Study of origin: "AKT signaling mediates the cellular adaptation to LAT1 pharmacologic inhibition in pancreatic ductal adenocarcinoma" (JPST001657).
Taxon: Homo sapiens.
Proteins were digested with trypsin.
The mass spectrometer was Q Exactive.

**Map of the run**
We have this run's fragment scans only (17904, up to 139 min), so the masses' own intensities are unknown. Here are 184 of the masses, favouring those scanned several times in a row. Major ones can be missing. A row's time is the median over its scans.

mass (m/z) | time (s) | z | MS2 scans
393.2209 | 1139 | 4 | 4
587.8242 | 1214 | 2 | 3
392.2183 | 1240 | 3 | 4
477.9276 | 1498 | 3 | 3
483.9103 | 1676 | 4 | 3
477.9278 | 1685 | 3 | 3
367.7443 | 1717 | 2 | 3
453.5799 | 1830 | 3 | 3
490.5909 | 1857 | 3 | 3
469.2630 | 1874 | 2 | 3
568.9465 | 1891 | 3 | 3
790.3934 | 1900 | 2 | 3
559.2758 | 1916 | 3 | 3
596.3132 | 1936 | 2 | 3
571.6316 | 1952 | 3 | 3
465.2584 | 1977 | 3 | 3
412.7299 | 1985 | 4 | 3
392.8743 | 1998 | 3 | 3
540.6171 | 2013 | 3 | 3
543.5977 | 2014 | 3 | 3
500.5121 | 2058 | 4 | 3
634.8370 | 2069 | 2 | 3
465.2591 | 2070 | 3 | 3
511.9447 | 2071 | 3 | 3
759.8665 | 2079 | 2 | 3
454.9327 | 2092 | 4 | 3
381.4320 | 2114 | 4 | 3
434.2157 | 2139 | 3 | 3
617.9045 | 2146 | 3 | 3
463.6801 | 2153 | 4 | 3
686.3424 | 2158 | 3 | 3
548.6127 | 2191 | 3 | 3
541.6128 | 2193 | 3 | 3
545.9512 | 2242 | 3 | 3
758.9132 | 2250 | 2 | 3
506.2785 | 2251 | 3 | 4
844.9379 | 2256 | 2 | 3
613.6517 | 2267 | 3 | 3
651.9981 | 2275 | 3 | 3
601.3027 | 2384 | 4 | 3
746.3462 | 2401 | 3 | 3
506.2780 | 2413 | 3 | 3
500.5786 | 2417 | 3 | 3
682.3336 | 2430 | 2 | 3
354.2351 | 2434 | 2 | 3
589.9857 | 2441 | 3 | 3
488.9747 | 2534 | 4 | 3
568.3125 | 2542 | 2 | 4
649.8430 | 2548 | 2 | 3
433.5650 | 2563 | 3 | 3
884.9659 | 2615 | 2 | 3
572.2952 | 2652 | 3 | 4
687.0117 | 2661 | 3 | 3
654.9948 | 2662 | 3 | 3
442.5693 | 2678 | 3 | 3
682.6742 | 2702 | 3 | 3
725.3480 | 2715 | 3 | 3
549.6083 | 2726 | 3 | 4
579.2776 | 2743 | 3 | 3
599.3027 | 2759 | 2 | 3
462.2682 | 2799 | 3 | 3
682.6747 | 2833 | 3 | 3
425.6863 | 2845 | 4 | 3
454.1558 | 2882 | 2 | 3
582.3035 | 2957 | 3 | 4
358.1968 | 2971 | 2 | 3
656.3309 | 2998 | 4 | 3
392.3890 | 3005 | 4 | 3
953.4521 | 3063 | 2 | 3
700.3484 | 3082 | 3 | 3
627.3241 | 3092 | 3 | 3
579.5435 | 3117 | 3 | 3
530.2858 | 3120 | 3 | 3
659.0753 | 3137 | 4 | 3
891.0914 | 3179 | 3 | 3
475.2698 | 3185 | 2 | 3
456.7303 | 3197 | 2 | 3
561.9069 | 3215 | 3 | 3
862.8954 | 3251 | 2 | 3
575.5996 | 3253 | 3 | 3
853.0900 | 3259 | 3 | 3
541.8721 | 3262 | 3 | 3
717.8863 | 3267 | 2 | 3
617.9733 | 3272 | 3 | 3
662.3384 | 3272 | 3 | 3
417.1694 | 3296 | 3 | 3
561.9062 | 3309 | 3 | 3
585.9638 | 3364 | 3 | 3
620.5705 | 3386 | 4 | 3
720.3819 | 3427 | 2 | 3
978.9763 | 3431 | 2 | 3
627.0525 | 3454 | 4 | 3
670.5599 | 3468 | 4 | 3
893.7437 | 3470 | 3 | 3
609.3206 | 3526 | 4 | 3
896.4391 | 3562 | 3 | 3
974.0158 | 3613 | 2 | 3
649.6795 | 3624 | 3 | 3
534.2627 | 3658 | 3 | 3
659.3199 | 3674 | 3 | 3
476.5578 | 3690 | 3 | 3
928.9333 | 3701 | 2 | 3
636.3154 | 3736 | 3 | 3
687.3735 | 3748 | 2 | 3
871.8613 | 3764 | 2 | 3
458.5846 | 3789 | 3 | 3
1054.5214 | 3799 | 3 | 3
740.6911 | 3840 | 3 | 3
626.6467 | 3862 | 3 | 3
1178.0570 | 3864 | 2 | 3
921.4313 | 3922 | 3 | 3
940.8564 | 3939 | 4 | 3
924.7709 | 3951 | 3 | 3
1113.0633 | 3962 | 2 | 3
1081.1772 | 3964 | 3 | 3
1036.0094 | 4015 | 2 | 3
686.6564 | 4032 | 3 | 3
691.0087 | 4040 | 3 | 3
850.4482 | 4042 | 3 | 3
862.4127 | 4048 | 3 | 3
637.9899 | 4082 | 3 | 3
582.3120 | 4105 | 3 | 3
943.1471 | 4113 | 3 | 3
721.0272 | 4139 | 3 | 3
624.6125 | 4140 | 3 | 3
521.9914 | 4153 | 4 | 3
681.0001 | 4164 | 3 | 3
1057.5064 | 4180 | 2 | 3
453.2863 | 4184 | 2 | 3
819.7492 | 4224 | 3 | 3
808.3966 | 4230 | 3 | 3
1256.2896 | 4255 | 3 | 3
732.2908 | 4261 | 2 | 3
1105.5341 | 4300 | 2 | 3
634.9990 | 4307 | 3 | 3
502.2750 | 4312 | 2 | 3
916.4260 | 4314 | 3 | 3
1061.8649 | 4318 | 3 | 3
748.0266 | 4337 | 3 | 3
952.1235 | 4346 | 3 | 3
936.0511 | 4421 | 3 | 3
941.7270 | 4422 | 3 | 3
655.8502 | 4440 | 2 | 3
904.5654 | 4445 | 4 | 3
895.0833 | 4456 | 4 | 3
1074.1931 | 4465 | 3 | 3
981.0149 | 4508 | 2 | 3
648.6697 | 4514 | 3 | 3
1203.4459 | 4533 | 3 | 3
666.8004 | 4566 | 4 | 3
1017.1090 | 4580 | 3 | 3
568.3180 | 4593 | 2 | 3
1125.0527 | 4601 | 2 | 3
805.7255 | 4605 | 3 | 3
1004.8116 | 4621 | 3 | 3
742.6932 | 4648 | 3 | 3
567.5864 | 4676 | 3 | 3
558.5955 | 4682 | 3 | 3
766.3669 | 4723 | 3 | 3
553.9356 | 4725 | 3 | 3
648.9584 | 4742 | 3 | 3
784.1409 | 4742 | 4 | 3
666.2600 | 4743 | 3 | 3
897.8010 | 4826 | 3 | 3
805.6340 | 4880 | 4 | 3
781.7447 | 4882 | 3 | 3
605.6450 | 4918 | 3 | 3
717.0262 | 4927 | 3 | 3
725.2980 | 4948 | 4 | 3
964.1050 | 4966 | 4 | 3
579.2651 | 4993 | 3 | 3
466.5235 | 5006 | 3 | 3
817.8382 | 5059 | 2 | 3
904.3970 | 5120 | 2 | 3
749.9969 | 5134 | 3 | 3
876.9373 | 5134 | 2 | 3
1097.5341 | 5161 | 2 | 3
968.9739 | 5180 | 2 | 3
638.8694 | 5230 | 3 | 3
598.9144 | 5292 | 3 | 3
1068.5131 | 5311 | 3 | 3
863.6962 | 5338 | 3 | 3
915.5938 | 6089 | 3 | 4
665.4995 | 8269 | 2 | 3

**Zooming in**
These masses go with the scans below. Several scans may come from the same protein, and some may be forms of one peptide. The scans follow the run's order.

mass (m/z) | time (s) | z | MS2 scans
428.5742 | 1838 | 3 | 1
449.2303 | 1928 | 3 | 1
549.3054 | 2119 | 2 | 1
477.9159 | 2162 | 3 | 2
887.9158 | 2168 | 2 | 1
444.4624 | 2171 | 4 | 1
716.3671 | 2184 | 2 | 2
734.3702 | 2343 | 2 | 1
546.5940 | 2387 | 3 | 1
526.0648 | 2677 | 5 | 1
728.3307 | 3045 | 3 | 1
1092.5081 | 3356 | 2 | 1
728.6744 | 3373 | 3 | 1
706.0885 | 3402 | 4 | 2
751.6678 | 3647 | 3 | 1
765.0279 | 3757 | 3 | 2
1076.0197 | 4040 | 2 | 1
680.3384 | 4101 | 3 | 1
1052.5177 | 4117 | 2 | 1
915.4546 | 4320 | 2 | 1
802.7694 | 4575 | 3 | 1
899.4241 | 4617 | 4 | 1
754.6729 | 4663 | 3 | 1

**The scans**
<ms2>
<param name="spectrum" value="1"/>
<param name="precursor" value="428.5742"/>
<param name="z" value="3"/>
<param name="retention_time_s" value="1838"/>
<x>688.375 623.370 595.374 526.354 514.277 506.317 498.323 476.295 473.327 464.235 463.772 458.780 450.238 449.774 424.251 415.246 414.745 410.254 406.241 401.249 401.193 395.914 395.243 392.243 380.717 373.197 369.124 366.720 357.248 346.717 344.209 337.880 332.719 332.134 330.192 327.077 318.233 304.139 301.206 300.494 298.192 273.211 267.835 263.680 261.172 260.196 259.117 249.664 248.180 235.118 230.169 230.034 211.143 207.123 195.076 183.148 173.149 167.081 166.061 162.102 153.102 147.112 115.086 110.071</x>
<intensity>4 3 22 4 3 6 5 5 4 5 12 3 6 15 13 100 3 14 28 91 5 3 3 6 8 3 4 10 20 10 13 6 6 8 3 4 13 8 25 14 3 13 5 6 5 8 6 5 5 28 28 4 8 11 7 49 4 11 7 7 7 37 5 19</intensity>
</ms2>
Best candidate: none found

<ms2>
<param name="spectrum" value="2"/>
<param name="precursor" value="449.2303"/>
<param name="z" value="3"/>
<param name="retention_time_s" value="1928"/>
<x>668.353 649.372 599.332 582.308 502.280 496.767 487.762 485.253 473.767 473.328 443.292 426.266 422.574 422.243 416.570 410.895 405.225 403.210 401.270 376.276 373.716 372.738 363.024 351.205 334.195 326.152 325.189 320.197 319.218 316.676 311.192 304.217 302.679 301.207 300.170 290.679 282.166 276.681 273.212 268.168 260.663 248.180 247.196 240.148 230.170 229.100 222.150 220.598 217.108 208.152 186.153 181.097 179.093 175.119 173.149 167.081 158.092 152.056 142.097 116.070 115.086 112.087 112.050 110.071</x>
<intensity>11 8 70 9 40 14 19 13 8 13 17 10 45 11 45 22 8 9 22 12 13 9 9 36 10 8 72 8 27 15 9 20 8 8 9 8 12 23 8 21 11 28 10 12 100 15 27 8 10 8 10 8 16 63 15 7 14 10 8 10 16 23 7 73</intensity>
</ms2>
Best candidate: [TMT6plex]-GRHS[Phospho]PPMVR
Reliability: very strong
From: Phosphoribosyl pyrophosphate synthase-associated protein 2 (PRPSAP2, O60256)
Peak identities: H immonium = 110.071 | R-NH3 immonium = 112.087 | y1-NH3 = 158.092 | y1 = 175.119 | b2++ = 222.150 | internal-PM = 229.100 | intact tag = 230.170 | b3-NH3++ = 282.166 | b3++ = 290.679 | y5++ = 300.170 | b4-H3PO4++ = 325.189 | internal-PPM = 326.152 | b5-H3PO4++ = 373.716 | y7-H3PO4++ = 403.210 | y3 = 405.225 | parent-H3PO4+++ = 416.570 | b6-H3PO4++ = 422.243 | b2-NH3 = 426.266 | b2 = 443.292 | y4-NH3 = 485.253 | b7-H3PO4++ = 487.762 | y4 = 502.280 | y5-NH3 = 582.308 | y5 = 599.332 | b4-H3PO4 = 649.372 | y6-H3PO4 = 668.353

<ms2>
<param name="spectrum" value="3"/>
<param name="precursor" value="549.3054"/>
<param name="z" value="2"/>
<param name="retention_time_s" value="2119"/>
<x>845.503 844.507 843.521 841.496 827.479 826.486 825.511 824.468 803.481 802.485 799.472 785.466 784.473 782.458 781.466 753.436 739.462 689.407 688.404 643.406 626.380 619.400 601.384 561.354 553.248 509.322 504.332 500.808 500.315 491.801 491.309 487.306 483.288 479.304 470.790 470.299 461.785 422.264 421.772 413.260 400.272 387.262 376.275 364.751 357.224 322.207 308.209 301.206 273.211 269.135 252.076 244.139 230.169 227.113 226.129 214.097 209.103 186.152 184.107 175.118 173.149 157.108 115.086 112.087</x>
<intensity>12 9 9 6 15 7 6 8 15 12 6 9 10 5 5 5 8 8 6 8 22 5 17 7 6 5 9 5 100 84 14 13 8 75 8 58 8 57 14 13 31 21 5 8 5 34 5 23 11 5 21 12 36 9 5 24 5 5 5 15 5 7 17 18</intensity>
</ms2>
Best candidate: [TMT6plex]-AVSRLS[Phospho]R
Reliability: very strong
From: AP-2 complex subunit alpha-1 (AP2A1, O95782) (or a close relative)
Peak identities: R-NH3 immonium = 112.087 | y1-H2O = 157.108 | y1 = 175.118 | intact tag = 230.169 | y2-H3PO4 = 244.139 | a1 = 273.211 | b1 = 301.206 | b4++ = 322.207 | y3-H3PO4 = 357.224 | b2 = 400.272 | b6-H3PO4++ = 413.260 | b3 = 487.306 | parent-H3PO4++ = 500.315 | b4-NH3 = 626.380 | b4 = 643.406 | b5-NH3 = 739.462 | b6-H3PO4 = 825.511

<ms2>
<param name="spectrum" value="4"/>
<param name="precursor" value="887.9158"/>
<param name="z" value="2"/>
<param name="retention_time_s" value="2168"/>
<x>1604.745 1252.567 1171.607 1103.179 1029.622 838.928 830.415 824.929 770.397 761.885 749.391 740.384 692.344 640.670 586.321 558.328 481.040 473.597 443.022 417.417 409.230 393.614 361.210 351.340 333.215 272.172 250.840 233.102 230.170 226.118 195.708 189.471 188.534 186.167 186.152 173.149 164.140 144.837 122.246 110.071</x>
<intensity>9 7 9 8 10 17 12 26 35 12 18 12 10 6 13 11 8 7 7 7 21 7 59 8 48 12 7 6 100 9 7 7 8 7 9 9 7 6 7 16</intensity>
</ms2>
Best candidate: [TMT6plex]-MPQPSSGRES[Phospho]PRH
Reliability: moderate
Other possibilities: [TMT6plex]-MPQPS[Phospho]SGRESPRH (very weak); [TMT6plex]-MPQPSS[Phospho]GRESPRH (very weak)
Positional isomers that this scan does not fully resolve.
From: Isoform 2 of NADH dehydrogenase [ubiquinone] flavoprotein 3, mitochondrial (NDUFV3, P56181-2) (or a close relative)
Peak identities, assuming the first: H immonium = 110.071 | intact tag = 230.170 | a1 = 333.215 | b1 = 361.210 | y3 = 409.230 | a3 = 558.328 | b3 = 586.321 | b5 = 770.397 | parent-H3PO4++ = 838.928

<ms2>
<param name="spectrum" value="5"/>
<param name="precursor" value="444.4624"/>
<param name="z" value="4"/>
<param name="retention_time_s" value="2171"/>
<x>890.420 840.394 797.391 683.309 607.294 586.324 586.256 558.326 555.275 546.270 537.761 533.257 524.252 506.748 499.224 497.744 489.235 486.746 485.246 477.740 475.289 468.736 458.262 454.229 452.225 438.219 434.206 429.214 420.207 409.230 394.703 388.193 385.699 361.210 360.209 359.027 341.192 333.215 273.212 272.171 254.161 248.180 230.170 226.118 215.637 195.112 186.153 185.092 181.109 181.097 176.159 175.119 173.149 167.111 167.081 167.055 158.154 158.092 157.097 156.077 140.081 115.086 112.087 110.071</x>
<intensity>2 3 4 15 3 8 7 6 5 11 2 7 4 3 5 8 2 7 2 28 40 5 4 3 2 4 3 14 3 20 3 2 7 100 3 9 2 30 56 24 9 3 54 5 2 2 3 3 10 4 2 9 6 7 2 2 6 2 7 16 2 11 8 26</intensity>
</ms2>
Best candidate: [TMT6plex]-MPQPSSGRES[Phospho]PRH
Reliability: strong
Other possibilities: [TMT6plex]-MPQPSS[Phospho]GRESPRH (very weak)
Positional isomers that this scan does not fully resolve.
From: Isoform 2 of NADH dehydrogenase [ubiquinone] flavoprotein 3, mitochondrial (NDUFV3, P56181-2) (or a close relative)
Peak identities, assuming the first: H immonium = 110.071 | R-NH3 immonium = 112.087 | y1 = 156.077 | intact tag = 230.170 | a1 = 333.215 | b1 = 361.210 | internal-SSGR = 388.193 | y3 = 409.230 | y8-H3PO4++ = 454.229 | b2 = 458.262 | internal-PSSGR = 485.246 | y9-H3PO4++ = 497.744 | y10-H3PO4++ = 546.270 | a3 = 558.326 | y10-H2O++ = 586.256 | b3 = 586.324 | y5-H3PO4 = 607.294

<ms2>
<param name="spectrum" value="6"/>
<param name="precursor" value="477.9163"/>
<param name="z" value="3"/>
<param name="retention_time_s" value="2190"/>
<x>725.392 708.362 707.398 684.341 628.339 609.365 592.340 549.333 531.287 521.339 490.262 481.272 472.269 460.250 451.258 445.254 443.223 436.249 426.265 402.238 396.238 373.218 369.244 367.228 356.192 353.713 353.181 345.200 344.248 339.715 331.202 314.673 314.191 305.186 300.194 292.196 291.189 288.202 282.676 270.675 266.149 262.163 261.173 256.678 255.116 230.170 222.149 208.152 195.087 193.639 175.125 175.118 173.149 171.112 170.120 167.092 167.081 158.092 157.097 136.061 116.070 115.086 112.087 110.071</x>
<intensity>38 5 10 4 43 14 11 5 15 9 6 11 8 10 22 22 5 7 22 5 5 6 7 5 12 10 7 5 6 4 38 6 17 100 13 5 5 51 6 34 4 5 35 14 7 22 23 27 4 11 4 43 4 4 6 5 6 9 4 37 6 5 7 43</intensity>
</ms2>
Best candidate: [TMT6plex]-RGPS[Phospho]PPASPTR
Reliability: very strong
From: Serine/threonine-protein kinase N3 (PKN3, Q6P5Z2)
Peak identities: R-NH3 immonium = 112.087 | y1-NH3 = 158.092 | y1 = 175.118 | b1++ = 193.639 | b2++ = 222.149 | intact tag = 230.170 | b3-NH3++ = 262.163 | y5++ = 266.149 | b3++ = 270.675 | b4-H3PO4++ = 305.186 | y6++ = 314.673 | internal-PPAS = 353.181 | b5-H3PO4++ = 353.713 | y3-NH3 = 356.192 | y3 = 373.218 | b6-H3PO4++ = 402.238 | b2-NH3 = 426.265 | y4-NH3 = 443.223 | parent-H3PO4+++ = 445.254 | y4 = 460.250 | b8-H3PO4++ = 481.272 | y5 = 531.287 | b4-H3PO4 = 609.365 | y6 = 628.339 | y7-NH3 = 708.362 | y7 = 725.392

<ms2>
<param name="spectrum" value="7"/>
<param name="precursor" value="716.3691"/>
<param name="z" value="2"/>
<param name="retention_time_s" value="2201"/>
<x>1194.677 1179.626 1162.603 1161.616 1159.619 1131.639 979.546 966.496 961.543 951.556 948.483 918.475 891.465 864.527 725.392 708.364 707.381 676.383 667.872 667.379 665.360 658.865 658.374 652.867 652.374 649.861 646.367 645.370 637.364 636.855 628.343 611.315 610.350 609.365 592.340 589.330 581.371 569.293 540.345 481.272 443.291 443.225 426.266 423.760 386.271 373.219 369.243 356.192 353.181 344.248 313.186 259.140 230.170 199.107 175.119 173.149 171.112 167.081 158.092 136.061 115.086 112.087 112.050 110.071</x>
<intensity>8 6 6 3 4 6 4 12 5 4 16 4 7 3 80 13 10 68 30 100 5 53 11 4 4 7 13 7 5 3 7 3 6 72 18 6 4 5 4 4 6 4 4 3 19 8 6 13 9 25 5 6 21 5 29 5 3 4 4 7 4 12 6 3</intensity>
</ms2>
Same neutral mass as scan 6, in a different charge state and at about the same time. Recurring here: that scan's y1, y3, y6 and y7.
Best candidate: [TMT6plex]-RGPS[Phospho]PPASPTR
Reliability: very strong
From: Serine/threonine-protein kinase N3 (PKN3, Q6P5Z2)
Peak identities: R-NH3 immonium = 112.087 | y1-NH3 = 158.092 | internal-PT-CO = 171.112 | y1 = 175.119 | internal-PT = 199.107 | intact tag = 230.170 | y2-NH3 = 259.140 | internal-PPAS = 353.181 | y3-NH3 = 356.192 | y3 = 373.219 | b1 = 386.271 | b2-NH3 = 426.266 | y4-NH3 = 443.225 | b2 = 443.291 | b8-H3PO4++ = 481.272 | b3 = 540.345 | b4-H3PO4 = 609.365 | y6-NH3 = 611.315 | y6 = 628.343 | parent-H3PO4++ = 667.379 | y7-H2O = 707.381 | y7-NH3 = 708.364 | y7 = 725.392 | y9-H3PO4 = 891.465 | y10-H3PO4 = 948.483 | b8-H3PO4 = 961.543

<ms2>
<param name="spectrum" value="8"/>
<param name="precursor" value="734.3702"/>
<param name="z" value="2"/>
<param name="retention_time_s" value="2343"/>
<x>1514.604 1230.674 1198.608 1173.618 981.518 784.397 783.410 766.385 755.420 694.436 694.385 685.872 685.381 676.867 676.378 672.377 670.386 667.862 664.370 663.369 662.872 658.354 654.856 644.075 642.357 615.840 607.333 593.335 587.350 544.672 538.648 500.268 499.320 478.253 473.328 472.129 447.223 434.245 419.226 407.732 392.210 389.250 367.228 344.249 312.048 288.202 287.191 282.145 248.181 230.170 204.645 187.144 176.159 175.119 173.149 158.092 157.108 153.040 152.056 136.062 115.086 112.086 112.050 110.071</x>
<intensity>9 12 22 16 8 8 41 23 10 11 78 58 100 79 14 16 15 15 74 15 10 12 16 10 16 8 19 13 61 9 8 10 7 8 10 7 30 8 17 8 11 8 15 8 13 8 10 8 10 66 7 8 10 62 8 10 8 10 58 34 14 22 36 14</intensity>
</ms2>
Best candidate: [TMT6plex]-GC[Carbamidomethyl]PRT[Phospho]PTTLR
Reliability: very strong
From: Serine/threonine-protein kinase N3 (PKN3, Q6P5Z2)
Peak identities: R-NH3 immonium = 112.086 | y1-H2O = 157.108 | y1-NH3 = 158.092 | y1 = 175.119 | intact tag = 230.170 | b1 = 287.191 | y2 = 288.202 | y3 = 389.250 | b5-H3PO4++ = 392.210 | a2 = 419.226 | b2 = 447.223 | y5 = 587.350 | y6-H3PO4 = 670.386 | parent-H3PO4++ = 685.381 | b5-H3PO4 = 783.410 | b7-H3PO4 = 981.518

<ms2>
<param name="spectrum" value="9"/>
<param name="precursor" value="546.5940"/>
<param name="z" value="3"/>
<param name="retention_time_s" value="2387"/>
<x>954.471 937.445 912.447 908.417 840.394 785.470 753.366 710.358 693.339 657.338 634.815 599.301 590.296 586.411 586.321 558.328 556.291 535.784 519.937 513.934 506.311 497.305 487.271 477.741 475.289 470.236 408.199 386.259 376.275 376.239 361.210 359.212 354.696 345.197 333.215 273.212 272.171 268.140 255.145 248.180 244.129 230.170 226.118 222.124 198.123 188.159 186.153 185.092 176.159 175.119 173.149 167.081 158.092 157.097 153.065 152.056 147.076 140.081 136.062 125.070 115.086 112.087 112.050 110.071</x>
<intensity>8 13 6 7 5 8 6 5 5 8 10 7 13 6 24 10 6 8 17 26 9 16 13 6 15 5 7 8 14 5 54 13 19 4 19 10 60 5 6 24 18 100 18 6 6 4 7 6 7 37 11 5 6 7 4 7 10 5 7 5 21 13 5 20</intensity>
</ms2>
Compared with scan 5, the neutral mass is about 137.06 Da lighter. Recurring here: scan 5's b1 and b3. Shifted by that mass: that scan's y3 to 272.171 (y2 here).
Best candidate: [TMT6plex]-MPQPSSGRES[Phospho]PR
Reliability: strong
From: Isoform 2 of NADH dehydrogenase [ubiquinone] flavoprotein 3, mitochondrial (NDUFV3, P56181-2) (or a close relative)
Peak identities: R-NH3 immonium = 112.087 | y1-NH3 = 158.092 | y1 = 175.119 | intact tag = 230.170 | y2-NH3 = 255.145 | y2 = 272.171 | a1 = 333.215 | b1 = 361.210 | y4-H3PO4 = 470.236 | y9-H3PO4++ = 477.741 | parent-H3PO4+++ = 513.934 | b8++ = 535.784 | a3 = 558.328 | b3 = 586.321 | y11-H3PO4++ = 590.296 | b10-H3PO4++ = 634.815 | y9-H3PO4 = 954.471

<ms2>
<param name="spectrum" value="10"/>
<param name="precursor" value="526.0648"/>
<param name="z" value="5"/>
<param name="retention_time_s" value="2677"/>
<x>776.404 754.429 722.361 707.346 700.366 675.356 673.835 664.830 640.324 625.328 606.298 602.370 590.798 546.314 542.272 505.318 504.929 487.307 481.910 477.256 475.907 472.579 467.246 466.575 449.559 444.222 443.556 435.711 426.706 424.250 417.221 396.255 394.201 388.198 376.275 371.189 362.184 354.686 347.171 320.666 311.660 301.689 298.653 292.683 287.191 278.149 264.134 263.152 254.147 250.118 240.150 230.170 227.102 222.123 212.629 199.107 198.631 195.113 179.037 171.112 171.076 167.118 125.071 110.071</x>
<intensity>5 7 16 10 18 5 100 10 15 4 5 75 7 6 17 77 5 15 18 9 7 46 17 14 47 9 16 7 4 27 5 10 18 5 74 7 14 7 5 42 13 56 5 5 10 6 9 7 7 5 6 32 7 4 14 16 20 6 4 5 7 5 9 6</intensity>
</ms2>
Best candidate: [TMT6plex]-GHTDTEGRPPS[Phospho]PPPTSTPEK[TMT6plex]
Reliability: very strong
From: Heat shock factor protein 1 (HSF1, Q00613)
Peak identities: H immonium = 110.071 | internal-PP-CO = 167.118 | internal-PT-CO = 171.112 | internal-PP = 195.113 | internal-PT = 199.107 | b2++ = 212.629 | internal-PE = 227.102 | intact tag = 230.170 | b3-H2O++ = 254.147 | b3++ = 263.152 | b1 = 287.191 | y3-H2O++ = 292.683 | y3++ = 301.689 | b4-H2O++ = 311.660 | b4++ = 320.666 | b5-H2O++ = 362.184 | b5++ = 371.189 | y1 = 376.275 | b9+++ = 394.201 | a2 = 396.255 | b2 = 424.250 | b6-H2O++ = 426.706 | b6++ = 435.711 | internal-TEGR = 444.222 | y2-H2O = 487.307 | y2 = 505.318 | b8++ = 542.272 | b9++ = 590.798 | y3 = 602.370 | b4 = 640.324 | b11-H3PO4++ = 673.835 | b12-H3PO4++ = 722.361

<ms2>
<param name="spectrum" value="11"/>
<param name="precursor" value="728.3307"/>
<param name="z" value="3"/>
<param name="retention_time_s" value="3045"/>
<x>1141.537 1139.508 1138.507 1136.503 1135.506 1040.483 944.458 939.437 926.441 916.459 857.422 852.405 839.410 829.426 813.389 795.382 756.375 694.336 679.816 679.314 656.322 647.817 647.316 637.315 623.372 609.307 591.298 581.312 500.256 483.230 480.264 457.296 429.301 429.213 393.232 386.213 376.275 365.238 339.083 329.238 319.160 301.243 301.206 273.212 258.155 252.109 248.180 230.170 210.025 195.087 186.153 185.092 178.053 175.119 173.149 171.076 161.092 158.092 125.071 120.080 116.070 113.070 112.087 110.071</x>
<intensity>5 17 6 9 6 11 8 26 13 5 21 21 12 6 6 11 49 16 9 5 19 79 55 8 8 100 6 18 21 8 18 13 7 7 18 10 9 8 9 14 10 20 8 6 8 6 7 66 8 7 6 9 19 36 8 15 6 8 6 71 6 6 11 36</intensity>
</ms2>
Best candidate: [TMT6plex]-YSEFTSTTSGTGHNQT[Phospho]R
Reliability: very strong
From: Adhesion G protein-coupled receptor E5 (ADGRE5, P48960)
Peak identities: H immonium = 110.071 | R-NH3 immonium = 112.087 | F immonium = 120.080 | y1-NH3 = 158.092 | y1 = 175.119 | internal-GH = 195.087 | intact tag = 230.170 | internal-HN = 252.109 | y2-H3PO4 = 258.155 | y5-H3PO4++ = 319.160 | a1 = 365.238 | y3-H3PO4 = 386.213 | b1 = 393.232 | b2 = 480.264 | y4-H3PO4 = 500.256 | a3 = 581.312 | b3-H2O = 591.298 | b3 = 609.307 | y5-H3PO4 = 637.315 | y6-H3PO4 = 694.336 | b4 = 756.375 | y7-H3PO4 = 795.382 | a5 = 829.426 | b5-H2O = 839.410 | y8-H3PO4 = 852.405 | b5 = 857.422 | a6 = 916.459 | b6-H2O = 926.441 | y9-H3PO4 = 939.437 | b6 = 944.458 | y10-H3PO4 = 1040.483 | y11-H3PO4 = 1141.537

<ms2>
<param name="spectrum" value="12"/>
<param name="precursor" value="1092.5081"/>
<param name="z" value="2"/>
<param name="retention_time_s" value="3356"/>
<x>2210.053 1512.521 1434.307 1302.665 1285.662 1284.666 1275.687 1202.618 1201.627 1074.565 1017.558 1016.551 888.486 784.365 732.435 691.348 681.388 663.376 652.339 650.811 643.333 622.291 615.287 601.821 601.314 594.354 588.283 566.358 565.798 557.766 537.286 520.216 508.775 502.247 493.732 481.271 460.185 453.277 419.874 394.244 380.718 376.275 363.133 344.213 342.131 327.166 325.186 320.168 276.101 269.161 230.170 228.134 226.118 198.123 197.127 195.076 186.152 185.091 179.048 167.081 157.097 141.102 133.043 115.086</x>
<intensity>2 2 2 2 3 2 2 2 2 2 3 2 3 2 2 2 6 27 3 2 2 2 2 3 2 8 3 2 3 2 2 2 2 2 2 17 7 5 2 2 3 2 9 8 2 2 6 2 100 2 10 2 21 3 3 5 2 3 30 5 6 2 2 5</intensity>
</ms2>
Best candidate: [TMT6plex]-NHLS[Phospho]PQQGGATPQVPSPC[Carbamidomethyl]
Reliability: very strong
From: Sentrin-specific protease 3 (SENP3, Q9H4L4)
Peak identities: C(cam) immonium = 133.043 | internal-PS-CO = 157.097 | internal-PS-H2O = 167.081 | y1 = 179.048 | internal-PS = 185.091 | internal-VP = 197.127 | internal-PQ-CO = 198.123 | internal-PQ = 226.118 | internal-QV = 228.134 | intact tag = 230.170 | y2 = 276.101 | internal-PQV = 325.186 | internal-TPQ = 327.166 | b1 = 344.213 | y3 = 363.133 | a2 = 453.277 | y4 = 460.185 | b2 = 481.271 | b9-H3PO4++ = 565.798 | a3 = 566.358 | b3 = 594.354 | b10-H3PO4++ = 601.314 | b10-H3PO4++ isotope = 601.821 | b4-H3PO4 = 663.376 | y7 = 784.365 | b6-H3PO4 = 888.486 | b7-H3PO4 = 1016.551 | b7-H3PO4 isotope = 1017.558 | b10-H3PO4 = 1201.627 | b11-H3PO4 = 1302.665

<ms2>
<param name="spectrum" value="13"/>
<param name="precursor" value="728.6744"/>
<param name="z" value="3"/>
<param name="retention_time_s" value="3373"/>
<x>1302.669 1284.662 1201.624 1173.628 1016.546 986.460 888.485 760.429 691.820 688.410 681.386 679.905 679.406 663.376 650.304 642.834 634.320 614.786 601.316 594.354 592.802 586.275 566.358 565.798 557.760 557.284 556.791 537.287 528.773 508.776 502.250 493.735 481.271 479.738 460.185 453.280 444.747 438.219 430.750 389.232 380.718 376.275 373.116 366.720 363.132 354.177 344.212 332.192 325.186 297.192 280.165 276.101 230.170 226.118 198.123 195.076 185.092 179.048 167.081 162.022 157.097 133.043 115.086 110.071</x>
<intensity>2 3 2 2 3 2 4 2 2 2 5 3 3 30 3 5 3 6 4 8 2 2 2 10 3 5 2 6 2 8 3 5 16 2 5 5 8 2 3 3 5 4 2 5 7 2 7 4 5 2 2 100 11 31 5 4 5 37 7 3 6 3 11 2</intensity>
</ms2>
The same neutral mass as scan 12, in a different charge state and at about the same time. Shared peaks include that scan's b1, b2, b3, y1, y2, y3 and y4.
Best candidate: [TMT6plex]-NHLS[Phospho]PQQGGATPQVPSPC[Carbamidomethyl]
Reliability: very strong
From: Sentrin-specific protease 3 (SENP3, Q9H4L4)
Peak identities: H immonium = 110.071 | C(cam) immonium = 133.043 | internal-PS-CO = 157.097 | internal-PS-H2O = 167.081 | y1 = 179.048 | internal-PS = 185.092 | internal-PQ-CO = 198.123 | internal-PQ = 226.118 | intact tag = 230.170 | y2 = 276.101 | internal-PQV = 325.186 | b4-H3PO4++ = 332.192 | b1 = 344.212 | internal-PQQ = 354.177 | y3 = 363.132 | b5-H3PO4++ = 380.718 | b6-H3PO4++ = 444.747 | a2 = 453.280 | y4 = 460.185 | b2 = 481.271 | b6++ = 493.735 | b7-H3PO4++ = 508.776 | b8-H3PO4++ = 537.287 | b7++ = 557.760 | b9-H3PO4++ = 565.798 | a3 = 566.358 | b8++ = 586.275 | b3 = 594.354 | b10-H3PO4++ = 601.316 | b9++ = 614.786 | b10++ = 650.304 | b4-H3PO4 = 663.376 | b11-H2O++ = 691.820 | b5-H3PO4 = 760.429 | b6-H3PO4 = 888.485 | b6 = 986.460 | b7-H3PO4 = 1016.546 | b10-H3PO4 = 1201.624 | b11-H3PO4 = 1302.669

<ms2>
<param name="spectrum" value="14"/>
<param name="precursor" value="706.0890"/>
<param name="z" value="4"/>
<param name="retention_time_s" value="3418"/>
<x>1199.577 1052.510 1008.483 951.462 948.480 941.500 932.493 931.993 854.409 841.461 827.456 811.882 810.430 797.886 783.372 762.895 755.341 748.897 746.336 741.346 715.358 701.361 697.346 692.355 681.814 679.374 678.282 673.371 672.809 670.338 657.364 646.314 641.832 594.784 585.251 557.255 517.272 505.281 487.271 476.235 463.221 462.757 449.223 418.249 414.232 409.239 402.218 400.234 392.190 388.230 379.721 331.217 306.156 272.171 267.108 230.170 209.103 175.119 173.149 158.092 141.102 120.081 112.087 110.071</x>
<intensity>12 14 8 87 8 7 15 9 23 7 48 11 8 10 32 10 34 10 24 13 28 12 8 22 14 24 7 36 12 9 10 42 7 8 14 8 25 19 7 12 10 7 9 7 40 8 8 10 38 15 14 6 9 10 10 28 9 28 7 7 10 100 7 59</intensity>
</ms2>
Best candidate: [TMT6plex]-TSSPRS[Phospho]PPSSSEIFTPAHEENVR
Reliability: very strong
From: Mapk-regulated corepressor-interacting protein 1 (MCRIP1, C9JLW8)
Peak identities: H immonium = 110.071 | R-NH3 immonium = 112.087 | F immonium = 120.081 | y1-NH3 = 158.092 | y1 = 175.119 | internal-AH = 209.103 | intact tag = 230.170 | internal-HE = 267.108 | internal-PAH = 306.156 | b1 = 331.217 | b5++ = 379.721 | y3 = 388.230 | y6++ = 392.190 | b2-H2O = 400.234 | b6-H3PO4++ = 414.232 | b2 = 418.249 | b7-H3PO4++ = 462.757 | b6++ = 463.221 | y8++ = 476.235 | b3-H2O = 487.271 | b3 = 505.281 | y4 = 517.272 | internal-PPSSSE = 585.251 | b9-H2O++ = 594.784 | b11-H3PO4++ = 641.832 | y5 = 646.314 | internal-PAHEEN = 678.282 | b11-H2O++ = 681.814 | b12-H2O++ = 746.336 | b12++ = 755.341 | b13-H3PO4++ = 762.895 | y6 = 783.372 | b13++ = 811.882 | b6-H3PO4 = 827.456 | y7 = 854.409 | y8 = 951.462 | y9 = 1052.510 | y10 = 1199.577

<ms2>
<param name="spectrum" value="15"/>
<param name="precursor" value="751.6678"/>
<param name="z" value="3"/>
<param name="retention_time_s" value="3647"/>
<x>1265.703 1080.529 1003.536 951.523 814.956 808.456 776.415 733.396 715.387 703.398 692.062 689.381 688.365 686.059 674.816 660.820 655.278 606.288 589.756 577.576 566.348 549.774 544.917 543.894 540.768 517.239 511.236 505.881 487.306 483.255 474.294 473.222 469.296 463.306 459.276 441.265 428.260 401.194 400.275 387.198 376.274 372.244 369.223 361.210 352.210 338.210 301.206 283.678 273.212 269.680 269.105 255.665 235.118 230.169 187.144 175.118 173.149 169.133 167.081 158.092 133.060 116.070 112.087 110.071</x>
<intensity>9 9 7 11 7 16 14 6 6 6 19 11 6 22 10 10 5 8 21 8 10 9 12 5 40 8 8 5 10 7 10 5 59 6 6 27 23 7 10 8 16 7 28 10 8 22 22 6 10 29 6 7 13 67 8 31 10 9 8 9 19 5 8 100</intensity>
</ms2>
Best candidate: [TMT6plex]-MITNSLNHDS[Phospho]PPST[Phospho]PPR
Reliability: moderate
Other possibilities: [TMT6plex]-MITNSLNHDS[Phospho]PPS[Phospho]TPPR (very weak)
Positional isomers that this scan does not fully resolve.
From: Uncharacterized protein C19orf47 (C19orf47, Q8N9M1)
Peak identities, assuming the first: H immonium = 110.071 | R-NH3 immonium = 112.087 | y1-NH3 = 158.092 | y1 = 175.118 | intact tag = 230.169 | b1 = 361.210 | y3 = 369.223 | b2 = 474.294 | b4 = 689.381 | y7-H3PO4 = 733.396 | b5 = 776.415 | b7 = 1003.536

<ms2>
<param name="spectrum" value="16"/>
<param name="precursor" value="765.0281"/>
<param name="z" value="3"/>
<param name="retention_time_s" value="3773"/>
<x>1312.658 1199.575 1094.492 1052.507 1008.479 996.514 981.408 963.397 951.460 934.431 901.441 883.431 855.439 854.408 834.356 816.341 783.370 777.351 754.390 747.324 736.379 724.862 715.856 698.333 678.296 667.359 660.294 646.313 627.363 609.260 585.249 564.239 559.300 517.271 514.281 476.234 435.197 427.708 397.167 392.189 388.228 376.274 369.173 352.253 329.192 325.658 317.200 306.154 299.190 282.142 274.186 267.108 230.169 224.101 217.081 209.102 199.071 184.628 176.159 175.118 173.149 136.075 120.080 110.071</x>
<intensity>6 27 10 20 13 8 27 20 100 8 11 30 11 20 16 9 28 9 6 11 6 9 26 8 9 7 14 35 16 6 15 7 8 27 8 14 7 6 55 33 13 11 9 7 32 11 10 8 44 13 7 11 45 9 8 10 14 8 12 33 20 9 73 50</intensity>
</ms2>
Against scan 14, the neutral mass is about 528.26 Da lighter. Recurring here: scan 14's y5, y6, y6++, y7, y8, y8++, y9 and y10.
Best candidate: [TMT6plex]-S[Phospho]PPSSSEIFTPAHEENVR
Reliability: very strong
From: Mapk-regulated corepressor-interacting protein 1 (MCRIP1, C9JLW8)
Peak identities: H immonium = 110.071 | F immonium = 120.080 | y1 = 175.118 | internal-SE-H2O = 199.071 | internal-AH = 209.102 | internal-SE = 217.081 | intact tag = 230.169 | internal-HE = 267.108 | y2 = 274.186 | internal-PPS = 282.142 | internal-PAH = 306.154 | a1 = 369.173 | y3 = 388.228 | y6++ = 392.189 | b1 = 397.167 | y7++ = 427.708 | internal-PAHE = 435.197 | y8++ = 476.234 | y4 = 517.271 | internal-PAHEE = 564.239 | internal-PPSSSE = 585.249 | y5 = 646.313 | b4-H2O = 660.294 | b5-H3PO4 = 667.359 | b4 = 678.296 | b5-H2O = 747.324 | b6-H3PO4 = 754.390 | y6 = 783.370 | b6-H2O = 834.356 | y7 = 854.408 | b7-H3PO4 = 883.431 | y8-NH3 = 934.431 | y8 = 951.460 | b7-H2O = 963.397 | b7 = 981.408 | b8-H3PO4 = 996.514 | y9 = 1052.507 | b8 = 1094.492 | y10 = 1199.575 | y11 = 1312.658

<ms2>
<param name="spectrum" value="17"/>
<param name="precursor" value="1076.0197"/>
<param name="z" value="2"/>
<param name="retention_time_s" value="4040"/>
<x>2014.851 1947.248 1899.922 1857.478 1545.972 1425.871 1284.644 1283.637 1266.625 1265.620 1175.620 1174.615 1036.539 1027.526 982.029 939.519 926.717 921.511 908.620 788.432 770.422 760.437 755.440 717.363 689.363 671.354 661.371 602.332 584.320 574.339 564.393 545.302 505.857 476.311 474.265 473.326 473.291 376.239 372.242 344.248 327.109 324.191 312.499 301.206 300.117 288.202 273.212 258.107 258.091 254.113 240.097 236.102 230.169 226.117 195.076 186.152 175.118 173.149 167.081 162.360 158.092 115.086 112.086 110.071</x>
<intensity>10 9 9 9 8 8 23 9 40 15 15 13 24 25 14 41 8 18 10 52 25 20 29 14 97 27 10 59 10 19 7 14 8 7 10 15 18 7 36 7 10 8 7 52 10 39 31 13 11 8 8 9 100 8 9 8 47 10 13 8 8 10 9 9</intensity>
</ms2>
Best candidate: [TMT6plex]-AATESVPC[Carbamidomethyl]S[Phospho]PSPLAGEIR
Reliability: strong
From: Uncharacterized protein C19orf47 (C19orf47, Q8N9M1)
Peak identities: R-NH3 immonium = 112.086 | y1-NH3 = 158.092 | y1 = 175.118 | intact tag = 230.169 | internal-AGE-H2O = 240.097 | internal-PC[Carbamidomethyl] = 258.091 | internal-AGE = 258.107 | a1 = 273.212 | y2 = 288.202 | b1 = 301.206 | a2 = 344.248 | b2 = 372.242 | b3 = 473.291 | y4 = 474.265 | y5 = 545.302 | a4 = 574.339 | b4-H2O = 584.320 | b4 = 602.332 | a5 = 661.371 | b5-H2O = 671.354 | b5 = 689.363 | y7 = 755.440 | a6 = 760.437 | b6-H2O = 770.422 | b6 = 788.432 | y9-H2O = 921.511 | y9 = 939.519 | y12-H3PO4 = 1265.620

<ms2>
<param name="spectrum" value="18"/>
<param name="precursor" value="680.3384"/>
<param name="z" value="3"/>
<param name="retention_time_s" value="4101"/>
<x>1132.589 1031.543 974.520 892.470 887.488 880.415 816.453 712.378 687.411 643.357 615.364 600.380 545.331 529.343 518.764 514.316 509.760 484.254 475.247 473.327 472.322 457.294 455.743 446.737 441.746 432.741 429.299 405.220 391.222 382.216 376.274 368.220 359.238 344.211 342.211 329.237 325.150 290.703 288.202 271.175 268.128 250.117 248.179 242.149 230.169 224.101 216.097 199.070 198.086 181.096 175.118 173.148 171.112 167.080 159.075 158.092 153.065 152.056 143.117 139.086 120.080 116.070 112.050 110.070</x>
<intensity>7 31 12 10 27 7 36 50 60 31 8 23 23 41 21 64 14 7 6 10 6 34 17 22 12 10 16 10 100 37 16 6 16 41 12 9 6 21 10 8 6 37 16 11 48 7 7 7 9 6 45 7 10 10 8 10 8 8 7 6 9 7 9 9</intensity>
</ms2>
Best candidate: [TMT6plex]-NLGES[Phospho]PTGSAESAGIALR
Reliability: very strong
From: Chloride channel protein 2 (CLCN2, P51788)
Peak identities: internal-LG-CO = 143.117 | y1-NH3 = 158.092 | internal-TG = 159.075 | internal-LG = 171.112 | y1 = 175.118 | internal-GSA-H2O = 198.086 | internal-GSA = 216.097 | intact tag = 230.169 | internal-AGI = 242.149 | y2-NH3 = 271.175 | y2 = 288.202 | y3-NH3 = 342.211 | b1 = 344.211 | y3 = 359.238 | a2 = 429.299 | b2 = 457.294 | y4 = 472.322 | b3 = 514.316 | y5 = 529.343 | y6 = 600.380 | a4 = 615.364 | b4 = 643.357 | y7 = 687.411 | b5-H3PO4 = 712.378 | y8 = 816.453 | y9 = 887.488 | y10 = 974.520 | y11 = 1031.543 | y12 = 1132.589

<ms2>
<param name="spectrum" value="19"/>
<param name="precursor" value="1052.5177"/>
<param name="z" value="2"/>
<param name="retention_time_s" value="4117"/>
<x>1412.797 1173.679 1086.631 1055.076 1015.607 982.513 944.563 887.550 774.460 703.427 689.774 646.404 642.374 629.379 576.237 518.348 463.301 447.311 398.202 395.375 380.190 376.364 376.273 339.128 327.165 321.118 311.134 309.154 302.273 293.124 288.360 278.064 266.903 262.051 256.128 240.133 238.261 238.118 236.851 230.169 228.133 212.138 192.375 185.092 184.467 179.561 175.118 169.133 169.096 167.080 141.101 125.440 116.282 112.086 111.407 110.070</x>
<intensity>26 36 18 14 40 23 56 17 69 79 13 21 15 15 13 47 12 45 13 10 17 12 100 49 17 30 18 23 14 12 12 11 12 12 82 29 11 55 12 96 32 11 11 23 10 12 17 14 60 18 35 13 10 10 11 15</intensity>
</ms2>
Best candidate: [Acetyl]-AAAAAETPEVLREC[Carbamidomethyl]GC[Carbamidomethyl]K[TMT6plex]
Reliability: weak
From: Alpha-ketoglutarate-dependent dioxygenase alkB homolog 4 (ALKBH4, Q9NXW9), if the peptide is right
Peak identities: R-NH3 immonium = 112.086 | b2-H2O = 167.080 | b2 = 185.092 | a3 = 228.133 | intact tag = 230.169 | b3-H2O = 238.118 | b3 = 256.128 | b4-H2O = 309.154 | b4 = 327.165 | y1 = 376.273 | b5-H2O = 380.190 | b5 = 398.202

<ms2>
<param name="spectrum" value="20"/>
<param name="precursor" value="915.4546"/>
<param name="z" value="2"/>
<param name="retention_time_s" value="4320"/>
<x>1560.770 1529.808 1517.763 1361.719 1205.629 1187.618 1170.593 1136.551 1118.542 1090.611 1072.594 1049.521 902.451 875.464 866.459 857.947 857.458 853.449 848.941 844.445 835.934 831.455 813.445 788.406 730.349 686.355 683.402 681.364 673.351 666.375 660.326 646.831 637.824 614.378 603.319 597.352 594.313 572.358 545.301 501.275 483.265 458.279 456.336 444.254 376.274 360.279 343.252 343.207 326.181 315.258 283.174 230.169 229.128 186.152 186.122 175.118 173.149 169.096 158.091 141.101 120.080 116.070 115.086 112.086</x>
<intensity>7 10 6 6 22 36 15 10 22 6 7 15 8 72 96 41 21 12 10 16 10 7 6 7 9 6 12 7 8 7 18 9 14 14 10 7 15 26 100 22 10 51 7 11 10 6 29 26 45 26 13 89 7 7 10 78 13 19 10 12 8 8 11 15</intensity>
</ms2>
Best candidate: [TMT6plex]-LDRS[Phospho]FLEDTTPAR
Reliability: very strong
From: Rab-like protein 6 (RABL6, Q3YEC7)
Peak identities: R-NH3 immonium = 112.086 | F immonium = 120.080 | internal-PA-CO = 141.101 | y1-NH3 = 158.091 | internal-PA = 169.096 | y1 = 175.118 | y2-NH3 = 229.128 | intact tag = 230.169 | a1 = 315.258 | y3-NH3 = 326.181 | y3 = 343.207 | b1 = 343.252 | y4 = 444.254 | b2 = 458.279 | y5 = 545.301 | b8-H3PO4++ = 594.313 | b3-NH3 = 597.352 | b3 = 614.378 | y11-H3PO4++ = 637.824 | y6 = 660.326 | b4-H3PO4 = 683.402 | parent-H3PO4++ = 866.459 | y8 = 902.451 | y9 = 1049.521 | b7-H3PO4 = 1072.594 | y10-H3PO4 = 1118.542 | b8-H3PO4 = 1187.618

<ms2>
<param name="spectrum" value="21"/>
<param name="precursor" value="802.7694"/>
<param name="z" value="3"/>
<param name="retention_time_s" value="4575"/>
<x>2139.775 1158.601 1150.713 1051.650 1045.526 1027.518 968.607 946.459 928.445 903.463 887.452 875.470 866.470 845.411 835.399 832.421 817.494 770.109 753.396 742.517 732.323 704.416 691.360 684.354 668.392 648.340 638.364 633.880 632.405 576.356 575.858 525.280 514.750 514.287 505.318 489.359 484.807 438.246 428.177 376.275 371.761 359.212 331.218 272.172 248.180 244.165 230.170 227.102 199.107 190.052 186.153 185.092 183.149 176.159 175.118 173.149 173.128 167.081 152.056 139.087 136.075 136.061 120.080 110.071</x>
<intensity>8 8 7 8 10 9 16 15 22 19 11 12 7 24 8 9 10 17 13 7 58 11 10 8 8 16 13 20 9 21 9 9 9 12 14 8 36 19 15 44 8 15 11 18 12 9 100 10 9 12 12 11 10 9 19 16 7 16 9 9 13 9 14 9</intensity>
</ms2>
Best candidate: [TMT6plex]-EEEDITVLVT[Phospho]PEK[TMT6plex]PLR
Reliability: very strong
From: Isoform A of Proline/serine-rich coiled-coil protein 1 (PSRC1, Q6PGN9-2) (or a close relative)
Peak identities: y1 = 175.118 | intact tag = 230.170 | a1 = 331.218 | b1 = 359.212 | y4++ = 371.761 | y6++ = 484.807 | y8-H3PO4++ = 575.858 | y9-H3PO4++ = 632.405 | b4 = 732.323 | y4 = 742.517 | parent-H3PO4+++ = 770.109 | b5 = 845.411 | b6-H2O = 928.445 | b6 = 946.459 | y6 = 968.607 | b7-H2O = 1027.518 | b7 = 1045.526 | y7-H3PO4 = 1051.650 | y8-H3PO4 = 1150.713 | b8 = 1158.601

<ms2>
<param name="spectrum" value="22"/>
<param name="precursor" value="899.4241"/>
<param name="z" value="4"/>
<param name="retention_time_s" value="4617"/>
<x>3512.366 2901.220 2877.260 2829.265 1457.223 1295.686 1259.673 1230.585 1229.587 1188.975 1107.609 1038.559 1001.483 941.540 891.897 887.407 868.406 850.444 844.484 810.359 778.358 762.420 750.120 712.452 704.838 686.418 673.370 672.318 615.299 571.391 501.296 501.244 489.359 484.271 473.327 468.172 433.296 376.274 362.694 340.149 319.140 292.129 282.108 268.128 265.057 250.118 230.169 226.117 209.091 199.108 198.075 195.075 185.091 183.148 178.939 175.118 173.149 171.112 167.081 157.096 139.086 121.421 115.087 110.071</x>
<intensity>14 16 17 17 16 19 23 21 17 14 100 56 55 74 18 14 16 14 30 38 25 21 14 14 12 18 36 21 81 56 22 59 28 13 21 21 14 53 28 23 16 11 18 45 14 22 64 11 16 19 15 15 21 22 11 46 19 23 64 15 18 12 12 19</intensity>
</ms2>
Best candidate: [TMT6plex]-RDPSSNDIN[Deamidated]GGM[Oxidation]EPT[Phospho]PSTVSTPSPSADLLGLR
Reliability: strong
From: AP-2 complex subunit alpha-1 (AP2A1, O95782)
Peak identities: y1 = 175.118 | intact tag = 230.169 | b2-NH3 = 484.271 | b7++ = 501.244 | b2 = 501.296 | y5 = 571.391 | b9++ = 615.299 | b11++ = 672.318 | y6 = 686.418 | b13++ = 810.359 | y8 = 844.484 | y9 = 941.540 | b7 = 1001.483 | y11-H2O = 1107.609 | b9 = 1229.587 | b9 isotope = 1230.585 | y13-H2O = 1295.686

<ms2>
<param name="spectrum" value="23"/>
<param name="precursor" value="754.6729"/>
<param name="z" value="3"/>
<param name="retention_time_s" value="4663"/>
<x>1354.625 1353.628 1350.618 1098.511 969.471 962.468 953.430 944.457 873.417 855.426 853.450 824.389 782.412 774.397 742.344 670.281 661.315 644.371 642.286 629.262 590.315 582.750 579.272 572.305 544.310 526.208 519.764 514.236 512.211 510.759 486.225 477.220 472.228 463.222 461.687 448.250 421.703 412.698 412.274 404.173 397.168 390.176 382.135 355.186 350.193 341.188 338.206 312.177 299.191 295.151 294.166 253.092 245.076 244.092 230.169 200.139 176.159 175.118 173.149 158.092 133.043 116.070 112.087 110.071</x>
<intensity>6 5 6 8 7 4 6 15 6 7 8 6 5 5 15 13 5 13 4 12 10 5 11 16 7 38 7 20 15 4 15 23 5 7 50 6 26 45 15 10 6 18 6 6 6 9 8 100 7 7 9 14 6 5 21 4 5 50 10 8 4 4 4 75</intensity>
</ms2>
Best candidate: [TMT6plex]-S[Phospho]LC[Carbamidomethyl]HDEIENLLDSDHR
Reliability: very strong
From: M-phase inducer phosphatase 2 (CDC25B, P30305)
Peak identities: H immonium = 110.071 | R-NH3 immonium = 112.087 | C(cam) immonium = 133.043 | y1-NH3 = 158.092 | y1 = 175.118 | intact tag = 230.169 | internal-EN = 244.092 | internal-DE = 245.076 | internal-HD = 253.092 | y2-H2O = 294.166 | y2-NH3 = 295.151 | y2 = 312.177 | b4-H3PO4++ = 355.186 | internal-HDE = 382.135 | b1 = 397.168 | b4++ = 404.173 | b2-H3PO4 = 412.274 | b5-H3PO4++ = 412.698 | b5++ = 461.687 | b6-H3PO4++ = 477.220 | y4 = 514.236 | b6++ = 526.208 | b3-H3PO4 = 572.305 | b7++ = 582.750 | y5 = 629.262 | a3 = 642.286 | b3 = 670.281 | y6 = 742.344 | b5-H3PO4 = 824.389 | y7 = 855.426 | b6-H3PO4 = 953.430 | y8 = 969.471 | y9 = 1098.511

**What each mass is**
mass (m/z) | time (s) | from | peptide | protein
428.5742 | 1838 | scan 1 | no label | -
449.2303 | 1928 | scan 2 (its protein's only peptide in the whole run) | [TMT6plex]-GRHS[Phospho]PPMVR | PRPSAP2 (rests on one peptide)
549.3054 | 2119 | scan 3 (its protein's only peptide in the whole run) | [TMT6plex]-AVSRLS[Phospho]R | AP2A1 (or a close relative) (rests on one peptide)
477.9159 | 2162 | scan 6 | [TMT6plex]-RGPS[Phospho]PPASPTR | PKN3
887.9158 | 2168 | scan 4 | [TMT6plex]-MPQPSSGRES[Phospho]PRH (site uncertain) | NDUFV3 (or a close relative)
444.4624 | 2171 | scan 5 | [TMT6plex]-MPQPSSGRES[Phospho]PRH (site uncertain) | NDUFV3 (or a close relative)
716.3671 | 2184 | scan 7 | [TMT6plex]-RGPS[Phospho]PPASPTR | PKN3
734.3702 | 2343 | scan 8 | [TMT6plex]-GC[Carbamidomethyl]PRT[Phospho]PTTLR | PKN3
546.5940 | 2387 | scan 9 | [TMT6plex]-MPQPSSGRES[Phospho]PR | NDUFV3 (or a close relative)
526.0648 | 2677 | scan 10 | [TMT6plex]-GHTDTEGRPPS[Phospho]PPPTSTPEK[TMT6plex] | HSF1
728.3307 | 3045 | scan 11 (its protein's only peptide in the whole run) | [TMT6plex]-YSEFTSTTSGTGHNQT[Phospho]R | ADGRE5 (rests on one peptide)
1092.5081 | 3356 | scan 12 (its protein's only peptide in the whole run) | [TMT6plex]-NHLS[Phospho]PQQGGATPQVPSPC[Carbamidomethyl] | SENP3 (rests on one peptide)
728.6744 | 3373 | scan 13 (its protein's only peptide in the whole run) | [TMT6plex]-NHLS[Phospho]PQQGGATPQVPSPC[Carbamidomethyl] | SENP3 (rests on one peptide)
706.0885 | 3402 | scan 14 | [TMT6plex]-TSSPRS[Phospho]PPSSSEIFTPAHEENVR | MCRIP1
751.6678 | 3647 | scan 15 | [TMT6plex]-MITNSLNHDS[Phospho]PPST[Phospho]PPR (site uncertain) | C19orf47
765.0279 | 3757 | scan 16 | [TMT6plex]-S[Phospho]PPSSSEIFTPAHEENVR | MCRIP1
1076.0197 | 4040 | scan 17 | [TMT6plex]-AATESVPC[Carbamidomethyl]S[Phospho]PSPLAGEIR | C19orf47
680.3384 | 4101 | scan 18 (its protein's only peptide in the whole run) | [TMT6plex]-NLGES[Phospho]PTGSAESAGIALR | CLCN2 (rests on one peptide)
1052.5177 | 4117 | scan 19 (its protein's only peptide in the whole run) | [Acetyl]-AAAAAETPEVLREC[Carbamidomethyl]GC[Carbamidomethyl]K[TMT6plex] (only a guess) | ALKBH4, if the peptide is right (rests on one peptide)
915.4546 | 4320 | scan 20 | [TMT6plex]-LDRS[Phospho]FLEDTTPAR | RABL6
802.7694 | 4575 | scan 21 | [TMT6plex]-EEEDITVLVT[Phospho]PEK[TMT6plex]PLR | PSRC1 (or a close relative)
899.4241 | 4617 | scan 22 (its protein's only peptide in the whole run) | [TMT6plex]-RDPSSNDIN[Deamidated]GGM[Oxidation]EPT[Phospho]PSTVSTPSPSADLLGLR | AP2A1 (rests on one peptide)
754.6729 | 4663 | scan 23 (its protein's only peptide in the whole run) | [TMT6plex]-S[Phospho]LC[Carbamidomethyl]HDEIENLLDSDHR | CDC25B (rests on one peptide)

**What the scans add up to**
- Scans 3 and 22: 2 peptides of AP-2 complex subunit alpha-1 (AP2A1, O95782). These scans cover residues 229-235 and 633-664 of its 977 residues. 1 of the peptides could also come from a close relative.
- Scans 4, 5 and 9: 2 peptides of Isoform 2 of NADH dehydrogenase [ubiquinone] flavoprotein 3, mitochondrial (NDUFV3, P56181-2). These scans cover residues 461-473 of its 473 residues. Each could also come from a close relative.
- Scans 6, 7 and 8: 2 peptides of Serine/threonine-protein kinase N3 (PKN3, Q6P5Z2). These scans cover residues 476-485 and 541-551 of its 889 residues.
- Scans 14 and 16: 2 peptides of Mapk-regulated corepressor-interacting protein 1 (MCRIP1, C9JLW8). These scans cover residues 16-38 of its 97 residues.
- Scans 15 and 17: 2 peptides of Uncharacterized protein C19orf47 (C19orf47, Q8N9M1). These scans cover residues 116-133 and 142-158 of its 422 residues.